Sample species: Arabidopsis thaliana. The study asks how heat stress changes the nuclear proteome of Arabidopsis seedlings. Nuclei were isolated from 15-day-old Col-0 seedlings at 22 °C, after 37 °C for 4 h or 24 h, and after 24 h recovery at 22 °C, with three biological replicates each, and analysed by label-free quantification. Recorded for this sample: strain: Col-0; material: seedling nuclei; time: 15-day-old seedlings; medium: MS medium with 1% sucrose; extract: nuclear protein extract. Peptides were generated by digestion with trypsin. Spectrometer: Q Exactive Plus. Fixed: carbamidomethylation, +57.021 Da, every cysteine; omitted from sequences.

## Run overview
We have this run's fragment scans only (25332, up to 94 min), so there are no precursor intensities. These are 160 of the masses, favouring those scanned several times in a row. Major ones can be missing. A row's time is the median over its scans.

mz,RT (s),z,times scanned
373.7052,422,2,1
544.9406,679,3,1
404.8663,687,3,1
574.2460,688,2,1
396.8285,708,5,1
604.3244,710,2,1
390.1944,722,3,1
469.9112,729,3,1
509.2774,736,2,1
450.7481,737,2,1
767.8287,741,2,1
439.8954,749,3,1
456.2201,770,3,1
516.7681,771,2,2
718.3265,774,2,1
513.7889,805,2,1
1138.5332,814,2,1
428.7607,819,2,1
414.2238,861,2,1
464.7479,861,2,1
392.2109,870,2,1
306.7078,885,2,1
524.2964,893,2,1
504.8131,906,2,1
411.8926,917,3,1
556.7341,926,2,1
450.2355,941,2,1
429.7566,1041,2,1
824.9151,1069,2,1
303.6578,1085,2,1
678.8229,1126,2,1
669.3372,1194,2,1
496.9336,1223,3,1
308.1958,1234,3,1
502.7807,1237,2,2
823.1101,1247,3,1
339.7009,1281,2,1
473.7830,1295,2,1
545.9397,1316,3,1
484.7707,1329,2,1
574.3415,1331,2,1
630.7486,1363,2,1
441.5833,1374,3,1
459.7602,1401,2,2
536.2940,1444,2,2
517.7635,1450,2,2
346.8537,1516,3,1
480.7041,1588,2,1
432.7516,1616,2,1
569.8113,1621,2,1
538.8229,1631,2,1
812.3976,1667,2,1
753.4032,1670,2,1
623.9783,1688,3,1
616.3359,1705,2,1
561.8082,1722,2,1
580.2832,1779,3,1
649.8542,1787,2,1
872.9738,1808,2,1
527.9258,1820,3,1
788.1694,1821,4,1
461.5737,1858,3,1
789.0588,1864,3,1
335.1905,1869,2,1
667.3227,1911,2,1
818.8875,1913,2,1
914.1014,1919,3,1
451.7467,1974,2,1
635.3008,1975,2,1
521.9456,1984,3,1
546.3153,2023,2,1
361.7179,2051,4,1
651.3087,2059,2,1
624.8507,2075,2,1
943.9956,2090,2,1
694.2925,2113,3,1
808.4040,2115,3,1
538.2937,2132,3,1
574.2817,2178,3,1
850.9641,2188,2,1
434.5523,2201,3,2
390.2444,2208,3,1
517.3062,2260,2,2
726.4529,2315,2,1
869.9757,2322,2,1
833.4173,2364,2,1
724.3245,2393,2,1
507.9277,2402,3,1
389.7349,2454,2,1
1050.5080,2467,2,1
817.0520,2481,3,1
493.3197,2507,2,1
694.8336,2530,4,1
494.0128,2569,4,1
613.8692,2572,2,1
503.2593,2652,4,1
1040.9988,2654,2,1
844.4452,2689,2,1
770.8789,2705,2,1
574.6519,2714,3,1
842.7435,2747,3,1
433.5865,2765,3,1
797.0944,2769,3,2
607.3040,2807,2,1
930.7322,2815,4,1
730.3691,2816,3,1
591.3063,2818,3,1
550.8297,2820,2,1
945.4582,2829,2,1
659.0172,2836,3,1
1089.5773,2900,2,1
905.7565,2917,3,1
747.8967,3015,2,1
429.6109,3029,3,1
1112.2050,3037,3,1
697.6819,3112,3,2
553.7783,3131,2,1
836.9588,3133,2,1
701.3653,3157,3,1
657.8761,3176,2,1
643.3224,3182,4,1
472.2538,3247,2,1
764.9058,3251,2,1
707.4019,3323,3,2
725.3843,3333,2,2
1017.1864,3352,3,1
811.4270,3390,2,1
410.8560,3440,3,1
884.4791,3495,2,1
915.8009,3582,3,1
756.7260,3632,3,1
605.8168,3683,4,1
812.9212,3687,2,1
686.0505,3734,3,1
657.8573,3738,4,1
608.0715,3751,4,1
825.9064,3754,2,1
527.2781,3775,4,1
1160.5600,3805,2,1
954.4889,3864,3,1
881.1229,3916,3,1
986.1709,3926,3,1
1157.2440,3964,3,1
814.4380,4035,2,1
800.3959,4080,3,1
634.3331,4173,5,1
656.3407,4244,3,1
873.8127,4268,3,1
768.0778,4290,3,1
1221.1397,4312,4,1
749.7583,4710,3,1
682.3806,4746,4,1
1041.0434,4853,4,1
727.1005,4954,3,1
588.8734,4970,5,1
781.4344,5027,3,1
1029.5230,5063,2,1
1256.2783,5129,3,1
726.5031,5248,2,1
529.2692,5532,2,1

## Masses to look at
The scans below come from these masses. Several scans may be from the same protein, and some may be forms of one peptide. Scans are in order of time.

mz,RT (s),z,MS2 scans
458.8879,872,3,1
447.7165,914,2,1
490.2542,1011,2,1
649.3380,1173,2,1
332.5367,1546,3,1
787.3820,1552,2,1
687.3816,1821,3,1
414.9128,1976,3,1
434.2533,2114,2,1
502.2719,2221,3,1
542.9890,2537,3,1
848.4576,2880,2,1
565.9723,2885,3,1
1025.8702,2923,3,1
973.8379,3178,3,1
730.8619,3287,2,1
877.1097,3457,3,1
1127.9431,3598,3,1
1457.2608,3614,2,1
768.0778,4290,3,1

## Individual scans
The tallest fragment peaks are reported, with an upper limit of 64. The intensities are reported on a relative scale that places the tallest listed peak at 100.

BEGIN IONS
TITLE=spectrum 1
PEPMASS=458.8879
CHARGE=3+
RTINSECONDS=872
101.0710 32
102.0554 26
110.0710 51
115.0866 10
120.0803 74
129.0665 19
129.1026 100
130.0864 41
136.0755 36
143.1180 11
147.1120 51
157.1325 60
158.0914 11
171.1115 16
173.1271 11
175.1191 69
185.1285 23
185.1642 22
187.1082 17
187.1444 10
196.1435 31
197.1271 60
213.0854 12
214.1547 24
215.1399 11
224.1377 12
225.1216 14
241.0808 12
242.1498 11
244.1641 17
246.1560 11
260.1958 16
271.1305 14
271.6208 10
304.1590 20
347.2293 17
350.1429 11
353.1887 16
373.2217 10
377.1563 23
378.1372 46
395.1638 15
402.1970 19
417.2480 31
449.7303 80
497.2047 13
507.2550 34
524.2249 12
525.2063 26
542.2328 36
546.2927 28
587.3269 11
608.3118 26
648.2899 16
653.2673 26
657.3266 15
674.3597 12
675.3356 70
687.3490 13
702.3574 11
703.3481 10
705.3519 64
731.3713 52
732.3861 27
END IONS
Best candidate: QEHFQPTCSIK
Match probability: 99%
Explained peaks: 147.1120 [y(1)] | 260.1958 [y(2)] | 347.2293 [y(3)] | 507.2550 [y(4)] | 608.3118 [y(5)] | 705.3519 [y(6)] | 353.1887 [y(6)++] | 395.1638 [b(3)] | 542.2328 [b(4)] | 271.6208 [b(4)++] | 129.1026 [y(1)-H2O] | 130.0864 [y(1)-NH3] | 687.3490 [y(6)-H2O] | 241.0808 [b(2)-NH3] | 377.1563 [b(3)-H2O] | 378.1372 [b(3)-NH3] | 524.2249 [b(4)-H2O] | 525.2063 [b(4)-NH3] | 653.2673 [b(5)-NH3] | 101.0710 [a(1)] | 102.0554 [imm(E)] | 110.0710 [imm(H)] | 120.0803 [imm(F)]
Another precursor seems to contribute: ALGSGLNAGR (2+, m/z 458.25): 175.1191 [y(1)] | 185.1285 [b(2)] | 242.1498 [b(3)] | 587.3269 [y(6)] | 674.3597 [y(7)] | 731.3713 [y(8)]

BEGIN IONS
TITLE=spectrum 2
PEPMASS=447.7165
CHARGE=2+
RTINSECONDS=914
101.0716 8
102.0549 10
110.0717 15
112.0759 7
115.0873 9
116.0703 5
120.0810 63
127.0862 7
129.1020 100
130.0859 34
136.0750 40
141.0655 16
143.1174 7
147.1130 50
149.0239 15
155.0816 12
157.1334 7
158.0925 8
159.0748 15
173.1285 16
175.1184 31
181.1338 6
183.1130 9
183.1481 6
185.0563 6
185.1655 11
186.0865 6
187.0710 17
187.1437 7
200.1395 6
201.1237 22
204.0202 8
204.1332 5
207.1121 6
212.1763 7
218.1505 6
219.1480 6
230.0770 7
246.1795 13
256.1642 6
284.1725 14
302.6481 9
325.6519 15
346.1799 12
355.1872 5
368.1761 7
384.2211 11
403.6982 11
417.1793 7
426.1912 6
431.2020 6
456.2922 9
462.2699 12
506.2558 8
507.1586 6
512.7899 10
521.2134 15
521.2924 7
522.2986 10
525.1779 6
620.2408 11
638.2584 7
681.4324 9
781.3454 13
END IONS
Best candidate: LSENEFR
Match probability: 85%
Explained peaks: 175.1184 [y(1)] | 781.3454 [y(6)] | 201.1237 [b(2)] | 158.0925 [y(1)-NH3] | 183.1130 [b(2)-H2O] | 426.1912 [b(4)-H2O] | 173.1285 [a(2)] | 102.0549 [imm(E)] | 120.0810 [imm(F)]

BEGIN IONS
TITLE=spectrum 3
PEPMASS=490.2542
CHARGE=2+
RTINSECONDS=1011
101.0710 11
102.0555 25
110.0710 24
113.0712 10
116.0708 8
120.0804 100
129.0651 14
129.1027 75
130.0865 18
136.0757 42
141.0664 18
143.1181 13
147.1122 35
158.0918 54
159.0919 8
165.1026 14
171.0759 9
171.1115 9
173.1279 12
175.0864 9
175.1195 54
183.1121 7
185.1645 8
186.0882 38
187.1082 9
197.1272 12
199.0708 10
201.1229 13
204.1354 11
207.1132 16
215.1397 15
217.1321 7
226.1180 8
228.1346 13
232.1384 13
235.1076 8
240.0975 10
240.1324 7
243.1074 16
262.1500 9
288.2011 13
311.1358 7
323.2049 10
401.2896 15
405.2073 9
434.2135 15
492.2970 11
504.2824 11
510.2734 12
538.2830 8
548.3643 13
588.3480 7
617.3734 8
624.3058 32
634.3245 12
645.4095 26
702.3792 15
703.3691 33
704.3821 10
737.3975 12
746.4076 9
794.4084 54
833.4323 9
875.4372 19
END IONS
Best candidate: NAGLNSTFR
Match probability: 99%
Explained peaks: 175.1195 [y(1)] | 510.2734 [y(4)] | 624.3058 [y(5)] | 737.3975 [y(6)] | 794.4084 [y(7)] | 186.0882 [b(2)] | 243.1074 [b(3)] | 158.0918 [a(2)] | 120.0804 [imm(F)]

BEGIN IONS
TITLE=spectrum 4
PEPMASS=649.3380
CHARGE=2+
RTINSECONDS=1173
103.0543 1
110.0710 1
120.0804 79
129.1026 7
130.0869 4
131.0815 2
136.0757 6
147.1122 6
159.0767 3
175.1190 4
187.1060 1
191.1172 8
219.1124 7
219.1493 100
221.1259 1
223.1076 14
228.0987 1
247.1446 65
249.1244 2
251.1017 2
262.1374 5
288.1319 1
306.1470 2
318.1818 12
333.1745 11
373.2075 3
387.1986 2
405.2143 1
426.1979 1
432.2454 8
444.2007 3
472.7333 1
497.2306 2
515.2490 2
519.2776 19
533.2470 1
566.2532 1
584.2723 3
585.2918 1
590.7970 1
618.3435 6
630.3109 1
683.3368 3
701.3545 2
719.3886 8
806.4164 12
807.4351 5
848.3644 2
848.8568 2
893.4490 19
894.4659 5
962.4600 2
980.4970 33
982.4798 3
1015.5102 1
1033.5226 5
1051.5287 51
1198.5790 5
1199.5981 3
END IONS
Best candidate: VFASSSTVSVADK
Match probability: 99%
Explained peaks: 147.1122 [y(1)] | 262.1374 [y(2)] | 333.1745 [y(3)] | 432.2454 [y(4)] | 519.2776 [y(5)] | 618.3435 [y(6)] | 719.3886 [y(7)] | 806.4164 [y(8)] | 893.4490 [y(9)] | 980.4970 [y(10)] | 1051.5287 [y(11)] | 1198.5790 [y(12)] | 247.1446 [b(2)] | 318.1818 [b(3)] | 405.2143 [b(4)] | 129.1026 [y(1)-H2O] | 130.0869 [y(1)-NH3] | 962.4600 [y(10)-H2O] | 1033.5226 [y(11)-H2O] | 590.7970 [y(12)-H2O++] | 387.1986 [b(4)-H2O] | 219.1493 [a(2)] | 131.0815 [AS-CO internal] | 159.0767 [AS internal] | 187.1060 [VS internal] | 191.1172 [FA-CO internal] | 219.1124 [FA internal] | 120.0804 [imm(F)]

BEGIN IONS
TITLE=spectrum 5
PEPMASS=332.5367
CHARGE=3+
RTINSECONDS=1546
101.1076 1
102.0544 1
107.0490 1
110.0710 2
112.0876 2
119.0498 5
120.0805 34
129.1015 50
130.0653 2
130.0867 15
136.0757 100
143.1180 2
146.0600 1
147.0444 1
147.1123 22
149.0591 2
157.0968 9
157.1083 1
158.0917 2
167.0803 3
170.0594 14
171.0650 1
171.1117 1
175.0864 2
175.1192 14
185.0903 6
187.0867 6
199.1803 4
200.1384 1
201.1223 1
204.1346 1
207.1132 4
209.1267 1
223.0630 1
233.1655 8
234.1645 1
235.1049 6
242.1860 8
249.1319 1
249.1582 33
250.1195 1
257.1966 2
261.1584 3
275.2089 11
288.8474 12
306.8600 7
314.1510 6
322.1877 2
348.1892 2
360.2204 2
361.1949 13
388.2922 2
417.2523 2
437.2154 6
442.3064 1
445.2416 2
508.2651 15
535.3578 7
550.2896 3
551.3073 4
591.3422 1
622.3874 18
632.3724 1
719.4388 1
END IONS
Best candidate: YLPSFIKK
Match probability: 99%
Explained peaks: 147.1123 [y(1)] | 275.2089 [y(2)] | 388.2922 [y(3)] | 535.3578 [y(4)] | 622.3874 [y(5)] | 719.4388 [y(6)] | 360.2204 [y(6)++] | 129.1015 [y(1)-H2O] | 130.0867 [y(1)-NH3] | 257.1966 [y(2)-H2O] | 249.1582 [a(2)] | 157.0968 [PS-CO internal] | 167.0803 [PS-H2O internal] | 185.0903 [PS internal] | 207.1132 [SF-CO internal] | 233.1655 [FI-CO internal] | 235.1049 [SF internal] | 242.1860 [IK internal] | 261.1584 [FI internal] | 348.1892 [SFI internal] | 445.2416 [LPSF internal] | 101.1076 [imm(K)] | 120.0805 [imm(F)] | 136.0757 [imm(Y)]

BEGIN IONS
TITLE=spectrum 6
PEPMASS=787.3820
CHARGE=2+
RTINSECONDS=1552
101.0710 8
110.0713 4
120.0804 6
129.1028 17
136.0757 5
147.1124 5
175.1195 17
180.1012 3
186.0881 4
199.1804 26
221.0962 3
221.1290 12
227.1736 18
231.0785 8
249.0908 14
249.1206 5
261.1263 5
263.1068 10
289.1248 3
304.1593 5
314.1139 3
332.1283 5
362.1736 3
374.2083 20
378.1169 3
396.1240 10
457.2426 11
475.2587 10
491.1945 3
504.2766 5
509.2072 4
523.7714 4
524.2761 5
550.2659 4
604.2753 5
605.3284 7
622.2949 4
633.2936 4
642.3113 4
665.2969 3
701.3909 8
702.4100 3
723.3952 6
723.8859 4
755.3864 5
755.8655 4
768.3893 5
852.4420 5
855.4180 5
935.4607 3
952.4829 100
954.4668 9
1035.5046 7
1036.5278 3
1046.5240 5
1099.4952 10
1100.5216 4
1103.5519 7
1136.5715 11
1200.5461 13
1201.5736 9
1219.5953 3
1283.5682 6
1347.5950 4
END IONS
Best candidate: IIM[Oxidation]TM[Oxidation]PSYTSLER
Match probability: 99%
Explained peaks: 175.1195 [y(1)] | 304.1593 [y(2)] | 504.2766 [y(4)] | 605.3284 [y(5)] | 768.3893 [y(6)] | 855.4180 [y(7)] | 952.4829 [y(8)] | 1099.4952 [y(9)] | 550.2659 [y(9)++] | 1200.5461 [y(10)] | 1347.5950 [y(11)] | 227.1736 [b(2)] | 374.2083 [b(3)] | 475.2587 [b(4)] | 622.2949 [b(5)] | 935.4607 [y(8)-NH3] | 1035.5046 [y(9)-CH4SO] | 665.2969 [y(11)-H2O++] | 457.2426 [b(4)-H2O] | 604.2753 [b(5)-H2O] | 199.1804 [a(2)] | 755.3864 [p-CH4SO++] | 221.0962 [M[Oxidation]T-CO internal] | 231.0785 [M[Oxidation]T-H2O internal] | 249.0908 [M[Oxidation]T internal] | 261.1263 [IM[Oxidation] internal] | 332.1283 [M[Oxidation]PS internal] | 362.1736 [IM[Oxidation]T internal] | 378.1169 [M[Oxidation]TM[Oxidation]-H2O internal] | 396.1240 [M[Oxidation]TM[Oxidation] internal] | 509.2072 [IM[Oxidation]TM[Oxidation] internal] | 136.0757 [imm(Y)]

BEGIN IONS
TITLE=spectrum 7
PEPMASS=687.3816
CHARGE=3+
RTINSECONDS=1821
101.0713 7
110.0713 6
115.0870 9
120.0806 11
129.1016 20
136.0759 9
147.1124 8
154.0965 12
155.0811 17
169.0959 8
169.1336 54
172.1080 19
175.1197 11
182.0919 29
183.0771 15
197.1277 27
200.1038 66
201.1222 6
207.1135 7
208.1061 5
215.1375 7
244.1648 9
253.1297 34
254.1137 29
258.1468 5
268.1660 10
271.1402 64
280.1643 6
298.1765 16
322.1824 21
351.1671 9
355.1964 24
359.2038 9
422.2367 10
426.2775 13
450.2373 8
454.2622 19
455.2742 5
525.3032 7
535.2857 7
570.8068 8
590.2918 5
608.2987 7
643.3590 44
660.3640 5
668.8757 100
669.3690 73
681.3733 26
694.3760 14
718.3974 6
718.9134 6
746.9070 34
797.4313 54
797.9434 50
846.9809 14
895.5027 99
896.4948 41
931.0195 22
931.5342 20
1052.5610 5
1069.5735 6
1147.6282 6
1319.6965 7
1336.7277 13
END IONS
Best candidate: QAAPVTGVPVAPTLDQRPSR
Match probability: 99%
Explained peaks: 175.1197 [y(1)] | 359.2038 [y(3)] | 643.3590 [y(5)] | 322.1824 [y(5)++] | 1069.5735 [y(9)] | 535.2857 [y(9)++] | 570.8068 [y(10)++] | 1336.7277 [y(12)] | 668.8757 [y(12)++] | 718.3974 [y(13)++] | 746.9070 [y(14)++] | 797.4313 [y(15)++] | 846.9809 [y(16)++] | 895.5027 [y(17)++] | 931.0195 [y(18)++] | 200.1038 [b(2)] | 271.1402 [b(3)] | 1052.5610 [y(9)-NH3] | 1319.6965 [y(12)-NH3] | 660.3640 [y(12)-NH3++] | 182.0919 [b(2)-H2O] | 183.0771 [b(2)-NH3] | 253.1297 [b(3)-H2O] | 254.1137 [b(3)-NH3] | 351.1671 [b(4)-NH3] | 450.2373 [b(5)-NH3] | 608.2987 [b(7)-NH3] | 101.0713 [a(1)] | 172.1080 [a(2)] | 681.3733 [p-H2O+++] | 169.0959 [AP internal] | 169.1336 [PV-CO internal] | 197.1277 [PV internal] | 201.1222 [VT internal] | 215.1375 [TL internal] | 258.1468 [VTG internal] | 268.1660 [APV internal] | 280.1643 [PVT-H2O internal] | 298.1765 [PVT internal] | 355.1964 [PVTG internal] | 454.2622 [PVTGV internal]

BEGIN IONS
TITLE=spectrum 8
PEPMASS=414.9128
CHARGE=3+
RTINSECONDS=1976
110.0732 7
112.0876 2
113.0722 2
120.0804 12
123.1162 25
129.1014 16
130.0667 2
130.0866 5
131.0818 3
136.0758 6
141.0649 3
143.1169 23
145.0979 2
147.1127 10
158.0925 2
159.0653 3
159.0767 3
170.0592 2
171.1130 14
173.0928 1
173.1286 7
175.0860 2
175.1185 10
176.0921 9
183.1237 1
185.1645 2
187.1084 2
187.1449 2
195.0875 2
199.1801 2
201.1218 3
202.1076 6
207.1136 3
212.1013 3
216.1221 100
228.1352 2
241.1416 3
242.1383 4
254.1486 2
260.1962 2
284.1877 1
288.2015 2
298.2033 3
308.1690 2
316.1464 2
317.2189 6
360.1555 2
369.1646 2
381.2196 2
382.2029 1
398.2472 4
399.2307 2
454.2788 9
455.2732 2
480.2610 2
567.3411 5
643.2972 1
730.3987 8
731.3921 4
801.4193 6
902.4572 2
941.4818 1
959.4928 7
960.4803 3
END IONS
Best candidate: LGLGTAYIHGLK
Match probability: 99%
Explained peaks: 147.1127 [y(1)] | 260.1962 [y(2)] | 317.2189 [y(3)] | 454.2788 [y(4)] | 284.1877 [y(5)++] | 171.1130 [b(2)] | 129.1014 [y(1)-H2O] | 130.0866 [y(1)-NH3] | 143.1169 [a(2)] | 228.1352 [GLG internal] | 110.0732 [imm(H)] | 136.0758 [imm(Y)]

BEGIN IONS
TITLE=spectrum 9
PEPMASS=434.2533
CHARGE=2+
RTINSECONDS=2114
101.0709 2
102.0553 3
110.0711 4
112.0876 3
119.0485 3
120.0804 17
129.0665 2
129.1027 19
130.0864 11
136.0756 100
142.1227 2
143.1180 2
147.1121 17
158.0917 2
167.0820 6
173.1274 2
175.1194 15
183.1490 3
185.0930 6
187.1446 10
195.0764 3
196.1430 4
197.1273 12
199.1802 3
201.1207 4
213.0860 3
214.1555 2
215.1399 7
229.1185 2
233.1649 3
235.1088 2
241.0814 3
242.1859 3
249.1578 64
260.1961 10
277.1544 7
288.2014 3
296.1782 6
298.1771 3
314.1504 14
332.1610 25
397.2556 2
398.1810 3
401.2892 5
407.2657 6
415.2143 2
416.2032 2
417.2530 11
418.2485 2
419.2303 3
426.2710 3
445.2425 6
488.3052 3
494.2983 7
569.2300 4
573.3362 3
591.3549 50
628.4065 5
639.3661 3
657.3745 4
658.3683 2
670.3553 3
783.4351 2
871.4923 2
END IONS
Relative to scan 5, this peptide measures about 128.10 Da lighter. Recurring here: that scan's y(1). Shifted by that mass, divided by the ion's charge: scan 5's y(3) to 260.1961 (y(2) here), y(4) to 407.2657 (y(3) here), y(5) to 494.2983 (y(4) here), y(6) to 591.3549 (y(5) here), y(6)++ to 296.1782 (y(5)++ here).
Best candidate: YLPSFIK
Match probability: 99%
Explained peaks: 147.1121 [y(1)] | 260.1961 [y(2)] | 407.2657 [y(3)] | 494.2983 [y(4)] | 591.3549 [y(5)] | 296.1782 [y(5)++] | 277.1544 [b(2)] | 129.1027 [y(1)-H2O] | 130.0864 [y(1)-NH3] | 242.1859 [y(2)-H2O] | 573.3362 [y(5)-H2O] | 249.1578 [a(2)] | 167.0820 [PS-H2O internal] | 185.0930 [PS internal] | 235.1088 [SF internal] | 298.1771 [LPS internal] | 314.1504 [PSF-H2O internal] | 332.1610 [PSF internal] | 445.2425 [LPSF internal] | 120.0804 [imm(F)] | 136.0756 [imm(Y)]

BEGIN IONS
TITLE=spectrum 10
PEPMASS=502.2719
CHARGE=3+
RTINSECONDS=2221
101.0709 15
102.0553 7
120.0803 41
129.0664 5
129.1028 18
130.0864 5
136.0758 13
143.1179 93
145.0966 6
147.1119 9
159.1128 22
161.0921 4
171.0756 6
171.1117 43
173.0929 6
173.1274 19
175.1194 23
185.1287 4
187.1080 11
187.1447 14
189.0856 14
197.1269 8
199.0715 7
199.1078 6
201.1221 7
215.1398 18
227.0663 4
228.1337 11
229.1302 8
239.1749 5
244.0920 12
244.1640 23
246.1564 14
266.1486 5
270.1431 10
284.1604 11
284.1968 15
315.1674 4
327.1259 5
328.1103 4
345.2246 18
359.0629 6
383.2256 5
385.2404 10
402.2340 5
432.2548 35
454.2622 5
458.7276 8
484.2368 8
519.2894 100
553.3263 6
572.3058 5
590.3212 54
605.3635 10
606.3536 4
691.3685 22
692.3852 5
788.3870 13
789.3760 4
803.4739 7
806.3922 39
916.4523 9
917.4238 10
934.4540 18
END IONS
Best candidate: GLLTSVQDTASSVAR
Match probability: 99%
Explained peaks: 175.1194 [y(1)] | 246.1564 [y(2)] | 345.2246 [y(3)] | 432.2548 [y(4)] | 519.2894 [y(5)] | 590.3212 [y(6)] | 691.3685 [y(7)] | 806.3922 [y(8)] | 934.4540 [y(9)] | 171.1117 [b(2)] | 284.1968 [b(3)] | 385.2404 [b(4)] | 229.1302 [y(2)-NH3] | 572.3058 [y(6)-H2O] | 788.3870 [y(8)-H2O] | 789.3760 [y(8)-NH3] | 916.4523 [y(9)-H2O] | 917.4238 [y(9)-NH3] | 458.7276 [y(9)-H2O++] | 454.2622 [b(5)-H2O] | 553.3263 [b(6)-H2O] | 143.1179 [a(2)] | 145.0966 [TA-CO internal] | 159.1128 [SV-CO internal] | 161.0921 [TS-CO internal] | 171.0756 [TS-H2O internal] | 173.0929 [TA internal] | 187.1080 [SV internal] | 187.1447 [LT-CO internal] | 189.0856 [TS internal] | 197.1269 [LT-H2O internal] | 215.1398 [LT internal] | 228.1337 [VQ internal] | 244.0920 [QD internal] | 315.1674 [SVQ internal] | 101.0709 [imm(Q)]

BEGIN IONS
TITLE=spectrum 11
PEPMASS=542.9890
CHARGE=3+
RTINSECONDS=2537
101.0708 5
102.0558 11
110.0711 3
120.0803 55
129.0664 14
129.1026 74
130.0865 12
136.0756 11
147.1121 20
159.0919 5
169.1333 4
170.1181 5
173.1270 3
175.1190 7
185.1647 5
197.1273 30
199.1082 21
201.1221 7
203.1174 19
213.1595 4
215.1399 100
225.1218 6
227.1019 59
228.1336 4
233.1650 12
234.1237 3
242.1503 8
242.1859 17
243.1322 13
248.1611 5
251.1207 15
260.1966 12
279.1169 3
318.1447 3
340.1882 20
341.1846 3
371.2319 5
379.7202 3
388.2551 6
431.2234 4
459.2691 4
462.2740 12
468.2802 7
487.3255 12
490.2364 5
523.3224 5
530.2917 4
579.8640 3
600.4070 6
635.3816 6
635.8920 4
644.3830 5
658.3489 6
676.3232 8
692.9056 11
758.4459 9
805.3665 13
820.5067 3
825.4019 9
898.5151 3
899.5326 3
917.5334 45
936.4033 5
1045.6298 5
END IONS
Best candidate: EIPEIKPGYIVQLK
Match probability: 99%
Explained peaks: 147.1121 [y(1)] | 260.1966 [y(2)] | 388.2551 [y(3)] | 487.3255 [y(4)] | 600.4070 [y(5)] | 820.5067 [y(7)] | 917.5334 [y(8)] | 459.2691 [y(8)++] | 1045.6298 [y(9)] | 523.3224 [y(9)++] | 579.8640 [y(10)++] | 644.3830 [y(11)++] | 692.9056 [y(12)++] | 462.2740 [y(12)+++] | 243.1322 [b(2)] | 340.1882 [b(3)] | 129.1026 [y(1)-H2O] | 130.0865 [y(1)-NH3] | 242.1859 [y(2)-H2O] | 371.2319 [y(3)-NH3] | 635.3816 [y(11)-H2O++] | 225.1218 [b(2)-H2O] | 102.0558 [a(1)] | 215.1399 [a(2)] | 318.1447 [PGY internal] | 468.2802 [PEIK internal] | 530.2917 [PGYIV internal] | 658.3489 [PGYIVQ internal] | 101.0708 [imm(Q)] | 136.0756 [imm(Y)]

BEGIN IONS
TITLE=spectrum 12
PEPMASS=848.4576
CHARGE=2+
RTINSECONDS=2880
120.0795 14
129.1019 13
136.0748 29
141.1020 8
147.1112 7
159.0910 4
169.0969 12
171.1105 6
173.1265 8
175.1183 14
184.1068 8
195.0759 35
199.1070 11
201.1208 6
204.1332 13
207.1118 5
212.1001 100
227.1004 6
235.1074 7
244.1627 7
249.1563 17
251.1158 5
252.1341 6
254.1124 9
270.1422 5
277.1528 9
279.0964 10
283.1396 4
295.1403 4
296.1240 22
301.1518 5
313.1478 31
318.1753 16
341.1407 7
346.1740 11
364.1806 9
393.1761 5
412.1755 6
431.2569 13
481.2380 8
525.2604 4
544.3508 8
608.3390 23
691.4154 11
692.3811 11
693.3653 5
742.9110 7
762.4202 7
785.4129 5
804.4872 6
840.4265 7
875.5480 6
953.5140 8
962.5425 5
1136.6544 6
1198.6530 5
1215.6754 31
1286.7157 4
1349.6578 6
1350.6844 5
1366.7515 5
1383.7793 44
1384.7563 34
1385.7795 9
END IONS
Best candidate: NPTPAPNEALFLLNGK
Match probability: 99%
Explained peaks: 147.1112 [y(1)] | 204.1332 [y(2)] | 318.1753 [y(3)] | 431.2569 [y(4)] | 544.3508 [y(5)] | 691.4154 [y(6)] | 804.4872 [y(7)] | 875.5480 [y(8)] | 1215.6754 [y(11)] | 608.3390 [y(11)++] | 1286.7157 [y(12)] | 1383.7793 [y(13)] | 692.3811 [y(13)++] | 742.9110 [y(14)++] | 212.1001 [b(2)] | 313.1478 [b(3)] | 481.2380 [b(5)] | 129.1019 [y(1)-H2O] | 301.1518 [y(3)-NH3] | 1198.6530 [y(11)-NH3] | 1366.7515 [y(13)-NH3] | 195.0759 [b(2)-NH3] | 295.1403 [b(3)-H2O] | 296.1240 [b(3)-NH3] | 393.1761 [b(4)-NH3] | 184.1068 [a(2)] | 141.1020 [PA-CO internal] | 169.0969 [PA internal] | 171.1105 [PT-CO internal] | 199.1070 [PT internal] | 252.1341 [TPA-H2O internal] | 270.1422 [TPA internal] | 283.1396 [APN internal] | 525.2604 [PNEAL internal] | 120.0795 [imm(F)]

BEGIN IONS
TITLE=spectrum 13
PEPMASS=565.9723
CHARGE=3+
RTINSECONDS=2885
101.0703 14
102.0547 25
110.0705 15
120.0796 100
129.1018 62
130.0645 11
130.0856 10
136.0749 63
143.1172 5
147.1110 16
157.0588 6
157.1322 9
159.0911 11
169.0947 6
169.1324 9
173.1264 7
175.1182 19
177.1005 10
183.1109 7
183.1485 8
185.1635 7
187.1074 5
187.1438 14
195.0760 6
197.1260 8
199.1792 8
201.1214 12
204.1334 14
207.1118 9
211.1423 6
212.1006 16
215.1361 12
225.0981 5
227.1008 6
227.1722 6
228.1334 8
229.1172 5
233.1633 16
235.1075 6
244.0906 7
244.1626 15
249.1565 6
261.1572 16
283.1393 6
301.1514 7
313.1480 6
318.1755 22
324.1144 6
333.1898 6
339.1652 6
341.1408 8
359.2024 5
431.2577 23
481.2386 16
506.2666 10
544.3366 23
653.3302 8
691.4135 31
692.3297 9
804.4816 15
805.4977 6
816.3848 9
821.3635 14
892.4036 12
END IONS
Same neutral mass as scan 12, in a different charge state and at about the same time. Recurring here: scan 12's b(3), b(5), y(1), y(2), y(3), y(4), y(6) and y(7).
Best candidate: NPTPAPNEALFLLNGK
Match probability: 99%
Explained peaks: 147.1110 [y(1)] | 204.1334 [y(2)] | 318.1755 [y(3)] | 431.2577 [y(4)] | 544.3366 [y(5)] | 691.4135 [y(6)] | 804.4816 [y(7)] | 212.1006 [b(2)] | 313.1480 [b(3)] | 481.2386 [b(5)] | 692.3297 [b(7)] | 821.3635 [b(8)] | 892.4036 [b(9)] | 129.1018 [y(1)-H2O] | 130.0856 [y(1)-NH3] | 187.1074 [y(2)-NH3] | 301.1514 [y(3)-NH3] | 195.0760 [b(2)-NH3] | 283.1393 [APN internal] | 341.1408 [PNE internal] | 102.0547 [imm(E)] | 120.0796 [imm(F)]

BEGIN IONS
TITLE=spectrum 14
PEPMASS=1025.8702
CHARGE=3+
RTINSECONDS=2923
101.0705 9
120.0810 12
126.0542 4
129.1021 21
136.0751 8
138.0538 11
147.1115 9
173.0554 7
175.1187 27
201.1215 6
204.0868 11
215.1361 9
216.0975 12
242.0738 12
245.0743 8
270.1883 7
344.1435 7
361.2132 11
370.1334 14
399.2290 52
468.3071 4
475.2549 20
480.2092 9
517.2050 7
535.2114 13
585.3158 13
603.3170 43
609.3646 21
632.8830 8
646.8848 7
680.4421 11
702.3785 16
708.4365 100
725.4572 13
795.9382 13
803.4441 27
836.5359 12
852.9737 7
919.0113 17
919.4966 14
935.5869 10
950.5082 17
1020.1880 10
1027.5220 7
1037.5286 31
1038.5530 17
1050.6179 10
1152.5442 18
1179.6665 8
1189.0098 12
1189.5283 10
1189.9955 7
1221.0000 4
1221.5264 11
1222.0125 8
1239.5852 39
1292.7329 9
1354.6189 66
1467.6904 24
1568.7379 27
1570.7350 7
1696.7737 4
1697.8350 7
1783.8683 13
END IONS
Best candidate: RIEPLVKVDEISQTIDSDSFTVQNSVR
Match probability: 99%
Explained peaks: 175.1187 [y(1)] | 361.2132 [y(3)] | 475.2549 [y(4)] | 603.3170 [y(5)] | 702.3785 [y(6)] | 803.4441 [y(7)] | 950.5082 [y(8)] | 1037.5286 [y(9)] | 1152.5442 [y(10)] | 1239.5852 [y(11)] | 1354.6189 [y(12)] | 1467.6904 [y(13)] | 1568.7379 [y(14)] | 1696.7737 [y(15)] | 1783.8683 [y(16)] | 270.1883 [b(2)] | 399.2290 [b(3)] | 609.3646 [b(5)] | 708.4365 [b(6)] | 836.5359 [b(7)] | 935.5869 [b(8)] | 468.3071 [b(8)++] | 1050.6179 [b(9)] | 1179.6665 [b(10)] | 1292.7329 [b(11)] | 646.8848 [b(11)++] | 919.0113 [b(16)++] | 585.3158 [y(5)-H2O] | 795.9382 [b(14)-H2O++] | 852.9737 [b(15)-NH3++] | 680.4421 [a(6)] | 1020.1880 [p-NH3+++] | 201.1215 [IS internal] | 215.1361 [TI internal] | 216.0975 [SQ internal] | 245.0743 [DE internal] | 344.1435 [VDE internal] | 101.0705 [imm(Q)] | 120.0810 [imm(F)]

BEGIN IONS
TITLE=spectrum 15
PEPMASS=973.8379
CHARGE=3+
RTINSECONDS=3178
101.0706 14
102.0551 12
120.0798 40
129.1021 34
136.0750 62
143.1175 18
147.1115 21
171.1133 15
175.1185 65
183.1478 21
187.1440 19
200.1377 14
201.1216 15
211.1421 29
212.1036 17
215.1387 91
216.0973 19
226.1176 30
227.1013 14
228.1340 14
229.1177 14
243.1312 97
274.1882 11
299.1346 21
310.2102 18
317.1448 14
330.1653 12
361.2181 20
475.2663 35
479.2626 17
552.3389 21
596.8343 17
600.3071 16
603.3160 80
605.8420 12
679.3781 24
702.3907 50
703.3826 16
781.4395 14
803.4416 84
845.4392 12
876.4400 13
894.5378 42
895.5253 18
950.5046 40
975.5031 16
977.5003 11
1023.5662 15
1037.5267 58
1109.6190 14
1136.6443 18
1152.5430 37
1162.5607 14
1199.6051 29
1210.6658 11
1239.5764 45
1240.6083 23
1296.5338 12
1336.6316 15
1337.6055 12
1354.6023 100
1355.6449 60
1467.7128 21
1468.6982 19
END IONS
Relative to scan 14, this peptide measures about 156.10 Da lighter. Shared peaks include scan 14's y(6), y(7), y(8), y(9), y(10), y(11), y(12) and y(13). Moved by the same mass: that scan's b(3) to 243.1312 (b(2) here), b(6) to 552.3389 (b(5) here), b(9) to 894.5378 (b(8) here), b(10) to 1023.5662 (b(9) here), b(11) to 1136.6443 (b(10) here).
Best candidate: IEPLVKVDEISQTIDSDSFTVQNSVR
Match probability: 99%
Explained peaks: 175.1185 [y(1)] | 274.1882 [y(2)] | 361.2181 [y(3)] | 475.2663 [y(4)] | 603.3160 [y(5)] | 702.3907 [y(6)] | 803.4416 [y(7)] | 950.5046 [y(8)] | 1037.5267 [y(9)] | 1152.5430 [y(10)] | 1239.5764 [y(11)] | 1354.6023 [y(12)] | 1467.7128 [y(13)] | 243.1312 [b(2)] | 552.3389 [b(5)] | 894.5378 [b(8)] | 1023.5662 [b(9)] | 1136.6443 [b(10)] | 1336.6316 [y(12)-H2O] | 1337.6055 [y(12)-NH3] | 215.1387 [a(2)] | 183.1478 [PL-CO internal] | 200.1377 [VQ-CO internal] | 201.1216 [IS internal] | 211.1421 [PL internal] | 216.0973 [SQ internal] | 227.1013 [EP internal] | 228.1340 [VQ internal] | 229.1177 [ID internal] | 299.1346 [SQT-H2O internal] | 310.2102 [PLV internal] | 317.1448 [SQT internal] | 330.1653 [EIS internal] | 101.0706 [imm(Q)] | 102.0551 [imm(E)] | 120.0798 [imm(F)]

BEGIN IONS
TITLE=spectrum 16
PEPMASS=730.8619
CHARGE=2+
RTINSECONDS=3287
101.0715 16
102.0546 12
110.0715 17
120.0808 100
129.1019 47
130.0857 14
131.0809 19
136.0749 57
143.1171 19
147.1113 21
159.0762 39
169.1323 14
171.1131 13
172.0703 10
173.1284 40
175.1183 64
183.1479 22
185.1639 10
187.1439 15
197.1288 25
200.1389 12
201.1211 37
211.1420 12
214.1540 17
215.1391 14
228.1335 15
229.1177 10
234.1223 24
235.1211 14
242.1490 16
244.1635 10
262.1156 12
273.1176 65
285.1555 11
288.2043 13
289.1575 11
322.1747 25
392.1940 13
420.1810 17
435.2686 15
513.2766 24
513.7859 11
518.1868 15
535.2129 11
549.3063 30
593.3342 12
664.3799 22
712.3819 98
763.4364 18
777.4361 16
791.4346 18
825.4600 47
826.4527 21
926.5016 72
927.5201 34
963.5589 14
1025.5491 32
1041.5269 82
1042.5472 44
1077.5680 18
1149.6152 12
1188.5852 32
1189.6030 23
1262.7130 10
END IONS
Best candidate: TGNFDTIYNFLR
Match probability: 99%
Explained peaks: 175.1183 [y(1)] | 288.2043 [y(2)] | 435.2686 [y(3)] | 549.3063 [y(4)] | 712.3819 [y(5)] | 825.4600 [y(6)] | 926.5016 [y(7)] | 1041.5269 [y(8)] | 1188.5852 [y(9)] | 159.0762 [b(2)] | 273.1176 [b(3)] | 420.1810 [b(4)] | 535.2129 [b(5)] | 518.1868 [b(5)-NH3] | 131.0809 [a(2)] | 172.0703 [GN internal] | 187.1439 [TI-CO internal] | 197.1288 [TI-H2O internal] | 215.1391 [TI internal] | 234.1223 [NF-CO internal] | 262.1156 [NF internal] | 120.0808 [imm(F)] | 136.0749 [imm(Y)]

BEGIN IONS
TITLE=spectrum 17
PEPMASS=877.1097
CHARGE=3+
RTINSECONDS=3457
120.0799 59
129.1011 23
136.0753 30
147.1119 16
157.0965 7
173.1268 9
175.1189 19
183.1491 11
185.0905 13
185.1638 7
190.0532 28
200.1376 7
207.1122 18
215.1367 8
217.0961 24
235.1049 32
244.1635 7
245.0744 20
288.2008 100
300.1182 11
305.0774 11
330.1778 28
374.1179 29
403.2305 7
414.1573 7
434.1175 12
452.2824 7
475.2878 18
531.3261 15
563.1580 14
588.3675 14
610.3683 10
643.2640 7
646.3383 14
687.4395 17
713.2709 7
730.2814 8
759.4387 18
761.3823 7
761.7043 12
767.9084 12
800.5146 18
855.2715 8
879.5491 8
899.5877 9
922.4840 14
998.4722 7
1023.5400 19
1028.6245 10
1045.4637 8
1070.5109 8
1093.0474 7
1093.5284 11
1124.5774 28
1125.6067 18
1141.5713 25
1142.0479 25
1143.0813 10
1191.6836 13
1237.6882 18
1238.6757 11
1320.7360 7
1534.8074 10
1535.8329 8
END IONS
Best candidate: FSLPSDNTQSW[Oxidation]LLTTYLDKDLR
Match probability: 65%
Explained peaks: 175.1189 [y(1)] | 288.2008 [y(2)] | 403.2305 [y(3)] | 531.3261 [y(4)] | 759.4387 [y(6)] | 922.4840 [y(7)] | 1023.5400 [y(8)] | 1124.5774 [y(9)] | 1237.6882 [y(10)] | 1093.0474 [y(18)++] | 1141.5713 [y(19)++] | 761.3823 [y(19)+++] | 235.1049 [b(2)] | 1534.8074 [y(12)-H2O] | 1535.8329 [y(12)-NH3] | 767.9084 [y(12)-H2O++] | 217.0961 [b(2)-H2O] | 330.1778 [b(3)-H2O] | 207.1122 [a(2)] | 157.0965 [PS-CO internal] | 185.0905 [PS internal] | 300.1182 [PSD internal] | 643.2640 [PSDNTQ internal] | 120.0799 [imm(F)] | 136.0753 [imm(Y)]

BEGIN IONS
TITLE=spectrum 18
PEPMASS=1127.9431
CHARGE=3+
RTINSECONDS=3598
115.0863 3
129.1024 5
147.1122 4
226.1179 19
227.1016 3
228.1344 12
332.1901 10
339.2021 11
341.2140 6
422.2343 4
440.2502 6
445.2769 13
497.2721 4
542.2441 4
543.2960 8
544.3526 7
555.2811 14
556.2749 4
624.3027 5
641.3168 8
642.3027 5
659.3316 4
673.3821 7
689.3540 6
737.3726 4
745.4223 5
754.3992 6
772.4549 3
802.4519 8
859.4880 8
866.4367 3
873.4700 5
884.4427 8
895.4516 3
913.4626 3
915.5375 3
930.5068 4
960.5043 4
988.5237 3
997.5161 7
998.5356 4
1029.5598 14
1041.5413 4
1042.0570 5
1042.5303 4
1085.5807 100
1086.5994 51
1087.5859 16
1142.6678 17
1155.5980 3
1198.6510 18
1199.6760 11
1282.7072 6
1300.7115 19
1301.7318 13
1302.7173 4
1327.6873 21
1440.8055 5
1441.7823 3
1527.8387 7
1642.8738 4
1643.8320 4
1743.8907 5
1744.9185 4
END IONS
Best candidate: VQIKFEQGVIGTPQLTDSIEIPESVEVLGQK
Match probability: 99%
Explained peaks: 147.1122 [y(1)] | 332.1901 [y(3)] | 445.2769 [y(4)] | 544.3526 [y(5)] | 673.3821 [y(6)] | 772.4549 [y(7)] | 859.4880 [y(8)] | 988.5237 [y(9)] | 1085.5807 [y(10)] | 543.2960 [y(10)++] | 1198.6510 [y(11)] | 1327.6873 [y(12)] | 1440.8055 [y(13)] | 1527.8387 [y(14)] | 1642.8738 [y(15)] | 1743.8907 [y(16)] | 1041.5413 [y(19)++] | 228.1344 [b(2)] | 341.2140 [b(3)] | 745.4223 [b(6)] | 873.4700 [b(7)] | 930.5068 [b(8)] | 1029.5598 [b(9)] | 1142.6678 [b(10)] | 1199.6760 [b(11)] | 1300.7115 [b(12)] | 129.1024 [y(1)-H2O] | 913.4626 [b(8)-NH3] | 1282.7072 [b(12)-H2O] | 226.1179 [PQ internal] | 227.1016 [PE internal] | 339.2021 [PQL internal] | 440.2502 [TPQL internal] | 542.2441 [PESVE internal] | 641.3168 [PESVEV internal] | 642.3027 [PQLTDS internal]

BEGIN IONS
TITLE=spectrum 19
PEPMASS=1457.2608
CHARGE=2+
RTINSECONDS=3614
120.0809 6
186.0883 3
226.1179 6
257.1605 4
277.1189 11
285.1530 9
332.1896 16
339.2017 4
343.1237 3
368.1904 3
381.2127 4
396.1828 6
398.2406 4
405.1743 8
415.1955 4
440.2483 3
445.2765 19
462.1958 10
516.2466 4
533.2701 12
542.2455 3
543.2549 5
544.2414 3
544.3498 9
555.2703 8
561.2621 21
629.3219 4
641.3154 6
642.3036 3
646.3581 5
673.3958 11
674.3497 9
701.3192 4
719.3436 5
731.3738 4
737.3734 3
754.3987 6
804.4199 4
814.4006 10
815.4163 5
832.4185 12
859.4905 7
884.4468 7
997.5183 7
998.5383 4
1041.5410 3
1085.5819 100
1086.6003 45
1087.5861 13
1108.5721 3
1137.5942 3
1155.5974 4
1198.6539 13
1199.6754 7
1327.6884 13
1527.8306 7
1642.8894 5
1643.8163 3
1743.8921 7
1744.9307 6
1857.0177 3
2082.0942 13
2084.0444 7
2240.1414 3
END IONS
Relative to scan 18, this peptide measures about 468.30 Da lighter. Recurring here: scan 18's y(6), y(8), y(10), y(11), y(12), y(14), y(16) and y(19)++. Shifted by that mass: that scan's b(6) to 277.1189 (b(2) here), b(7) to 405.1743 (b(3) here), b(8) to 462.1958 (b(4) here), b(9) to 561.2621 (b(5) here), b(11) to 731.3738 (b(7) here).
Best candidate: FEQGVIGTPQLTDSIEIPESVEVLGQK
Match probability: 99%
Explained peaks: 332.1896 [y(3)] | 445.2765 [y(4)] | 544.3498 [y(5)] | 673.3958 [y(6)] | 859.4905 [y(8)] | 1085.5819 [y(10)] | 1198.6539 [y(11)] | 1327.6884 [y(12)] | 1527.8306 [y(14)] | 1743.8921 [y(16)] | 1857.0177 [y(17)] | 2082.0942 [y(19)] | 1041.5410 [y(19)++] | 2240.1414 [y(21)] | 277.1189 [b(2)] | 405.1743 [b(3)] | 462.1958 [b(4)] | 561.2621 [b(5)] | 674.3497 [b(6)] | 731.3738 [b(7)] | 832.4185 [b(8)] | 257.1605 [y(2)-H2O] | 543.2549 [b(5)-H2O] | 544.2414 [b(5)-NH3] | 814.4006 [b(8)-H2O] | 533.2701 [a(5)] | 646.3581 [a(6)] | 804.4199 [a(8)] | 186.0883 [QG internal] | 226.1179 [PQ internal] | 285.1530 [QGV internal] | 339.2017 [PQL internal] | 398.2406 [QGVI internal] | 440.2483 [TPQL internal] | 542.2455 [PESVE internal] | 641.3154 [PESVEV internal] | 642.3036 [PQLTDS internal] | 120.0809 [imm(F)]

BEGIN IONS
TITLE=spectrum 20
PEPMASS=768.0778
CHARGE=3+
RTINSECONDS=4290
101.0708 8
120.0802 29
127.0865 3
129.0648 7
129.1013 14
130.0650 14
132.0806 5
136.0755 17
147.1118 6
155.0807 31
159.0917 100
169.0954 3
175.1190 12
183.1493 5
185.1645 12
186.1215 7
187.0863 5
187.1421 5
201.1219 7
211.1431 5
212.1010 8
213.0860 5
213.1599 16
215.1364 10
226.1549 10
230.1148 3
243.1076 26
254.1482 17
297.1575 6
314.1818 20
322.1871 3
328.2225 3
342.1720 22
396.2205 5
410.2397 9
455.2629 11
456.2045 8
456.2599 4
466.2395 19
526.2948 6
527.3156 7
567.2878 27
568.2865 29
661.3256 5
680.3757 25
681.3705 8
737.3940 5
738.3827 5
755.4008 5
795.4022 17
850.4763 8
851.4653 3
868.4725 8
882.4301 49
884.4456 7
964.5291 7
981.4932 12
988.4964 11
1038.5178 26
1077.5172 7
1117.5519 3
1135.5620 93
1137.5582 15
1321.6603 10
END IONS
Best candidate: GANVLAQTLLWPGVSDLTGSFR
Match probability: 99%
Explained peaks: 175.1190 [y(1)] | 322.1871 [y(2)] | 466.2395 [y(4)] | 567.2878 [y(5)] | 680.3757 [y(6)] | 795.4022 [y(7)] | 882.4301 [y(8)] | 981.4932 [y(9)] | 1038.5178 [y(10)] | 1135.5620 [y(11)] | 568.2865 [y(11)++] | 1321.6603 [y(12)] | 661.3256 [y(12)++] | 129.0648 [b(2)] | 243.1076 [b(3)] | 342.1720 [b(4)] | 455.2629 [b(5)] | 526.2948 [b(6)] | 755.4008 [b(8)] | 868.4725 [b(9)] | 1117.5519 [y(11)-H2O] | 737.3940 [b(8)-H2O] | 738.3827 [b(8)-NH3] | 850.4763 [b(9)-H2O] | 851.4653 [b(9)-NH3] | 964.5291 [b(10)-NH3] | 101.0708 [a(2)] | 314.1818 [a(4)] | 127.0865 [PG-CO internal] | 155.0807 [PG internal] | 185.1645 [VL-CO internal] | 187.1421 [TL-CO internal] | 212.1010 [QT-H2O internal] | 213.1599 [VL internal] | 215.1364 [TL internal] | 230.1148 [QT internal] | 254.1482 [PGV internal] | 328.2225 [TLL internal] | 456.2045 [PGVSD internal] | 120.0802 [imm(F)] | 159.0917 [imm(W)]

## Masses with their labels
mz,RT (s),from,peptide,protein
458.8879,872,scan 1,QEHFQPTCSIK,CYSC1
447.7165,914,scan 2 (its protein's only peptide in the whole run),LSENEFR,F9F8.12 (rests on one peptide)
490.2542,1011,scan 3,NAGLNSTFR,Serine racemase (A0A7G2EXA8)
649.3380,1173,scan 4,VFASSSTVSVADK,PAP1
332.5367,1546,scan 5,YLPSFIKK,DPMS1
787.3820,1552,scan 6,IIM[Oxidation]TM[Oxidation]PSYTSLER,CYSC1
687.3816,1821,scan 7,QAAPVTGVPVAPTLDQRPSR,TOM2A
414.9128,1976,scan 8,LGLGTAYIHGLK,DPMS1
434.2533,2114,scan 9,YLPSFIK,DPMS1
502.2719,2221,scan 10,GLLTSVQDTASSVAR,PAP1 (or a close relative)
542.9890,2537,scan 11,EIPEIKPGYIVQLK,Serine racemase (A0A7G2EXA8)
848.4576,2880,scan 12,NPTPAPNEALFLLNGK,PAP1
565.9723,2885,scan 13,NPTPAPNEALFLLNGK,PAP1
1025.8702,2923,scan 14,RIEPLVKVDEISQTIDSDSFTVQNSVR,PAP1
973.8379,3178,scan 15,IEPLVKVDEISQTIDSDSFTVQNSVR,PAP1
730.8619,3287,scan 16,TGNFDTIYNFLR,TOM2A
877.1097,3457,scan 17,FSLPSDNTQSW[Oxidation]LLTTYLDKDLR (uncertain),"PAP1, if the peptide is right"
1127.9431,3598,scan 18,VQIKFEQGVIGTPQLTDSIEIPESVEVLGQK,PAP1
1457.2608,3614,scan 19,FEQGVIGTPQLTDSIEIPESVEVLGQK,PAP1
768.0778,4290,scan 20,GANVLAQTLLWPGVSDLTGSFR,DPMS1

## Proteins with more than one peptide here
- Scans 1 and 6: 2 peptides of Bifunctional L-3-cyanoalanine synthase/cysteine synthase C1, mitochondrial (CYSC1, Q9S757). These scans cover residues 80-90 and 137-149 of its 368 residues.
- Scans 3 and 11: 2 peptides of Serine racemase (AT9943_LOCUS15307, A0A7G2EXA8). These scans cover residues 132-145 and 167-175 of its 590 residues.
- Scans 4, 10, 12, 13, 14, 15, 18 and 19: 7 peptides of Probable plastid-lipid-associated protein 1, chloroplastic (PAP1, O81439). These scans cover residues 71-83, 130-145, 163-189, 213-243 and 251-265 of its 318 residues. 1 of the peptides could also come from a close relative. Scan 17 may belong here too.
- Scans 5, 8, 9 and 20: 4 peptides of Dolichol-phosphate mannosyltransferase subunit 1 (DPMS1, Q9LM93). These scans cover residues 82-93, 113-120 and 153-174 of its 246 residues.
- Scans 7 and 16: 2 peptides of Tobamovirus multiplication protein 2A (TOM2A, Q9C5W7). These scans cover residues 147-158 and 215-234 of its 280 residues.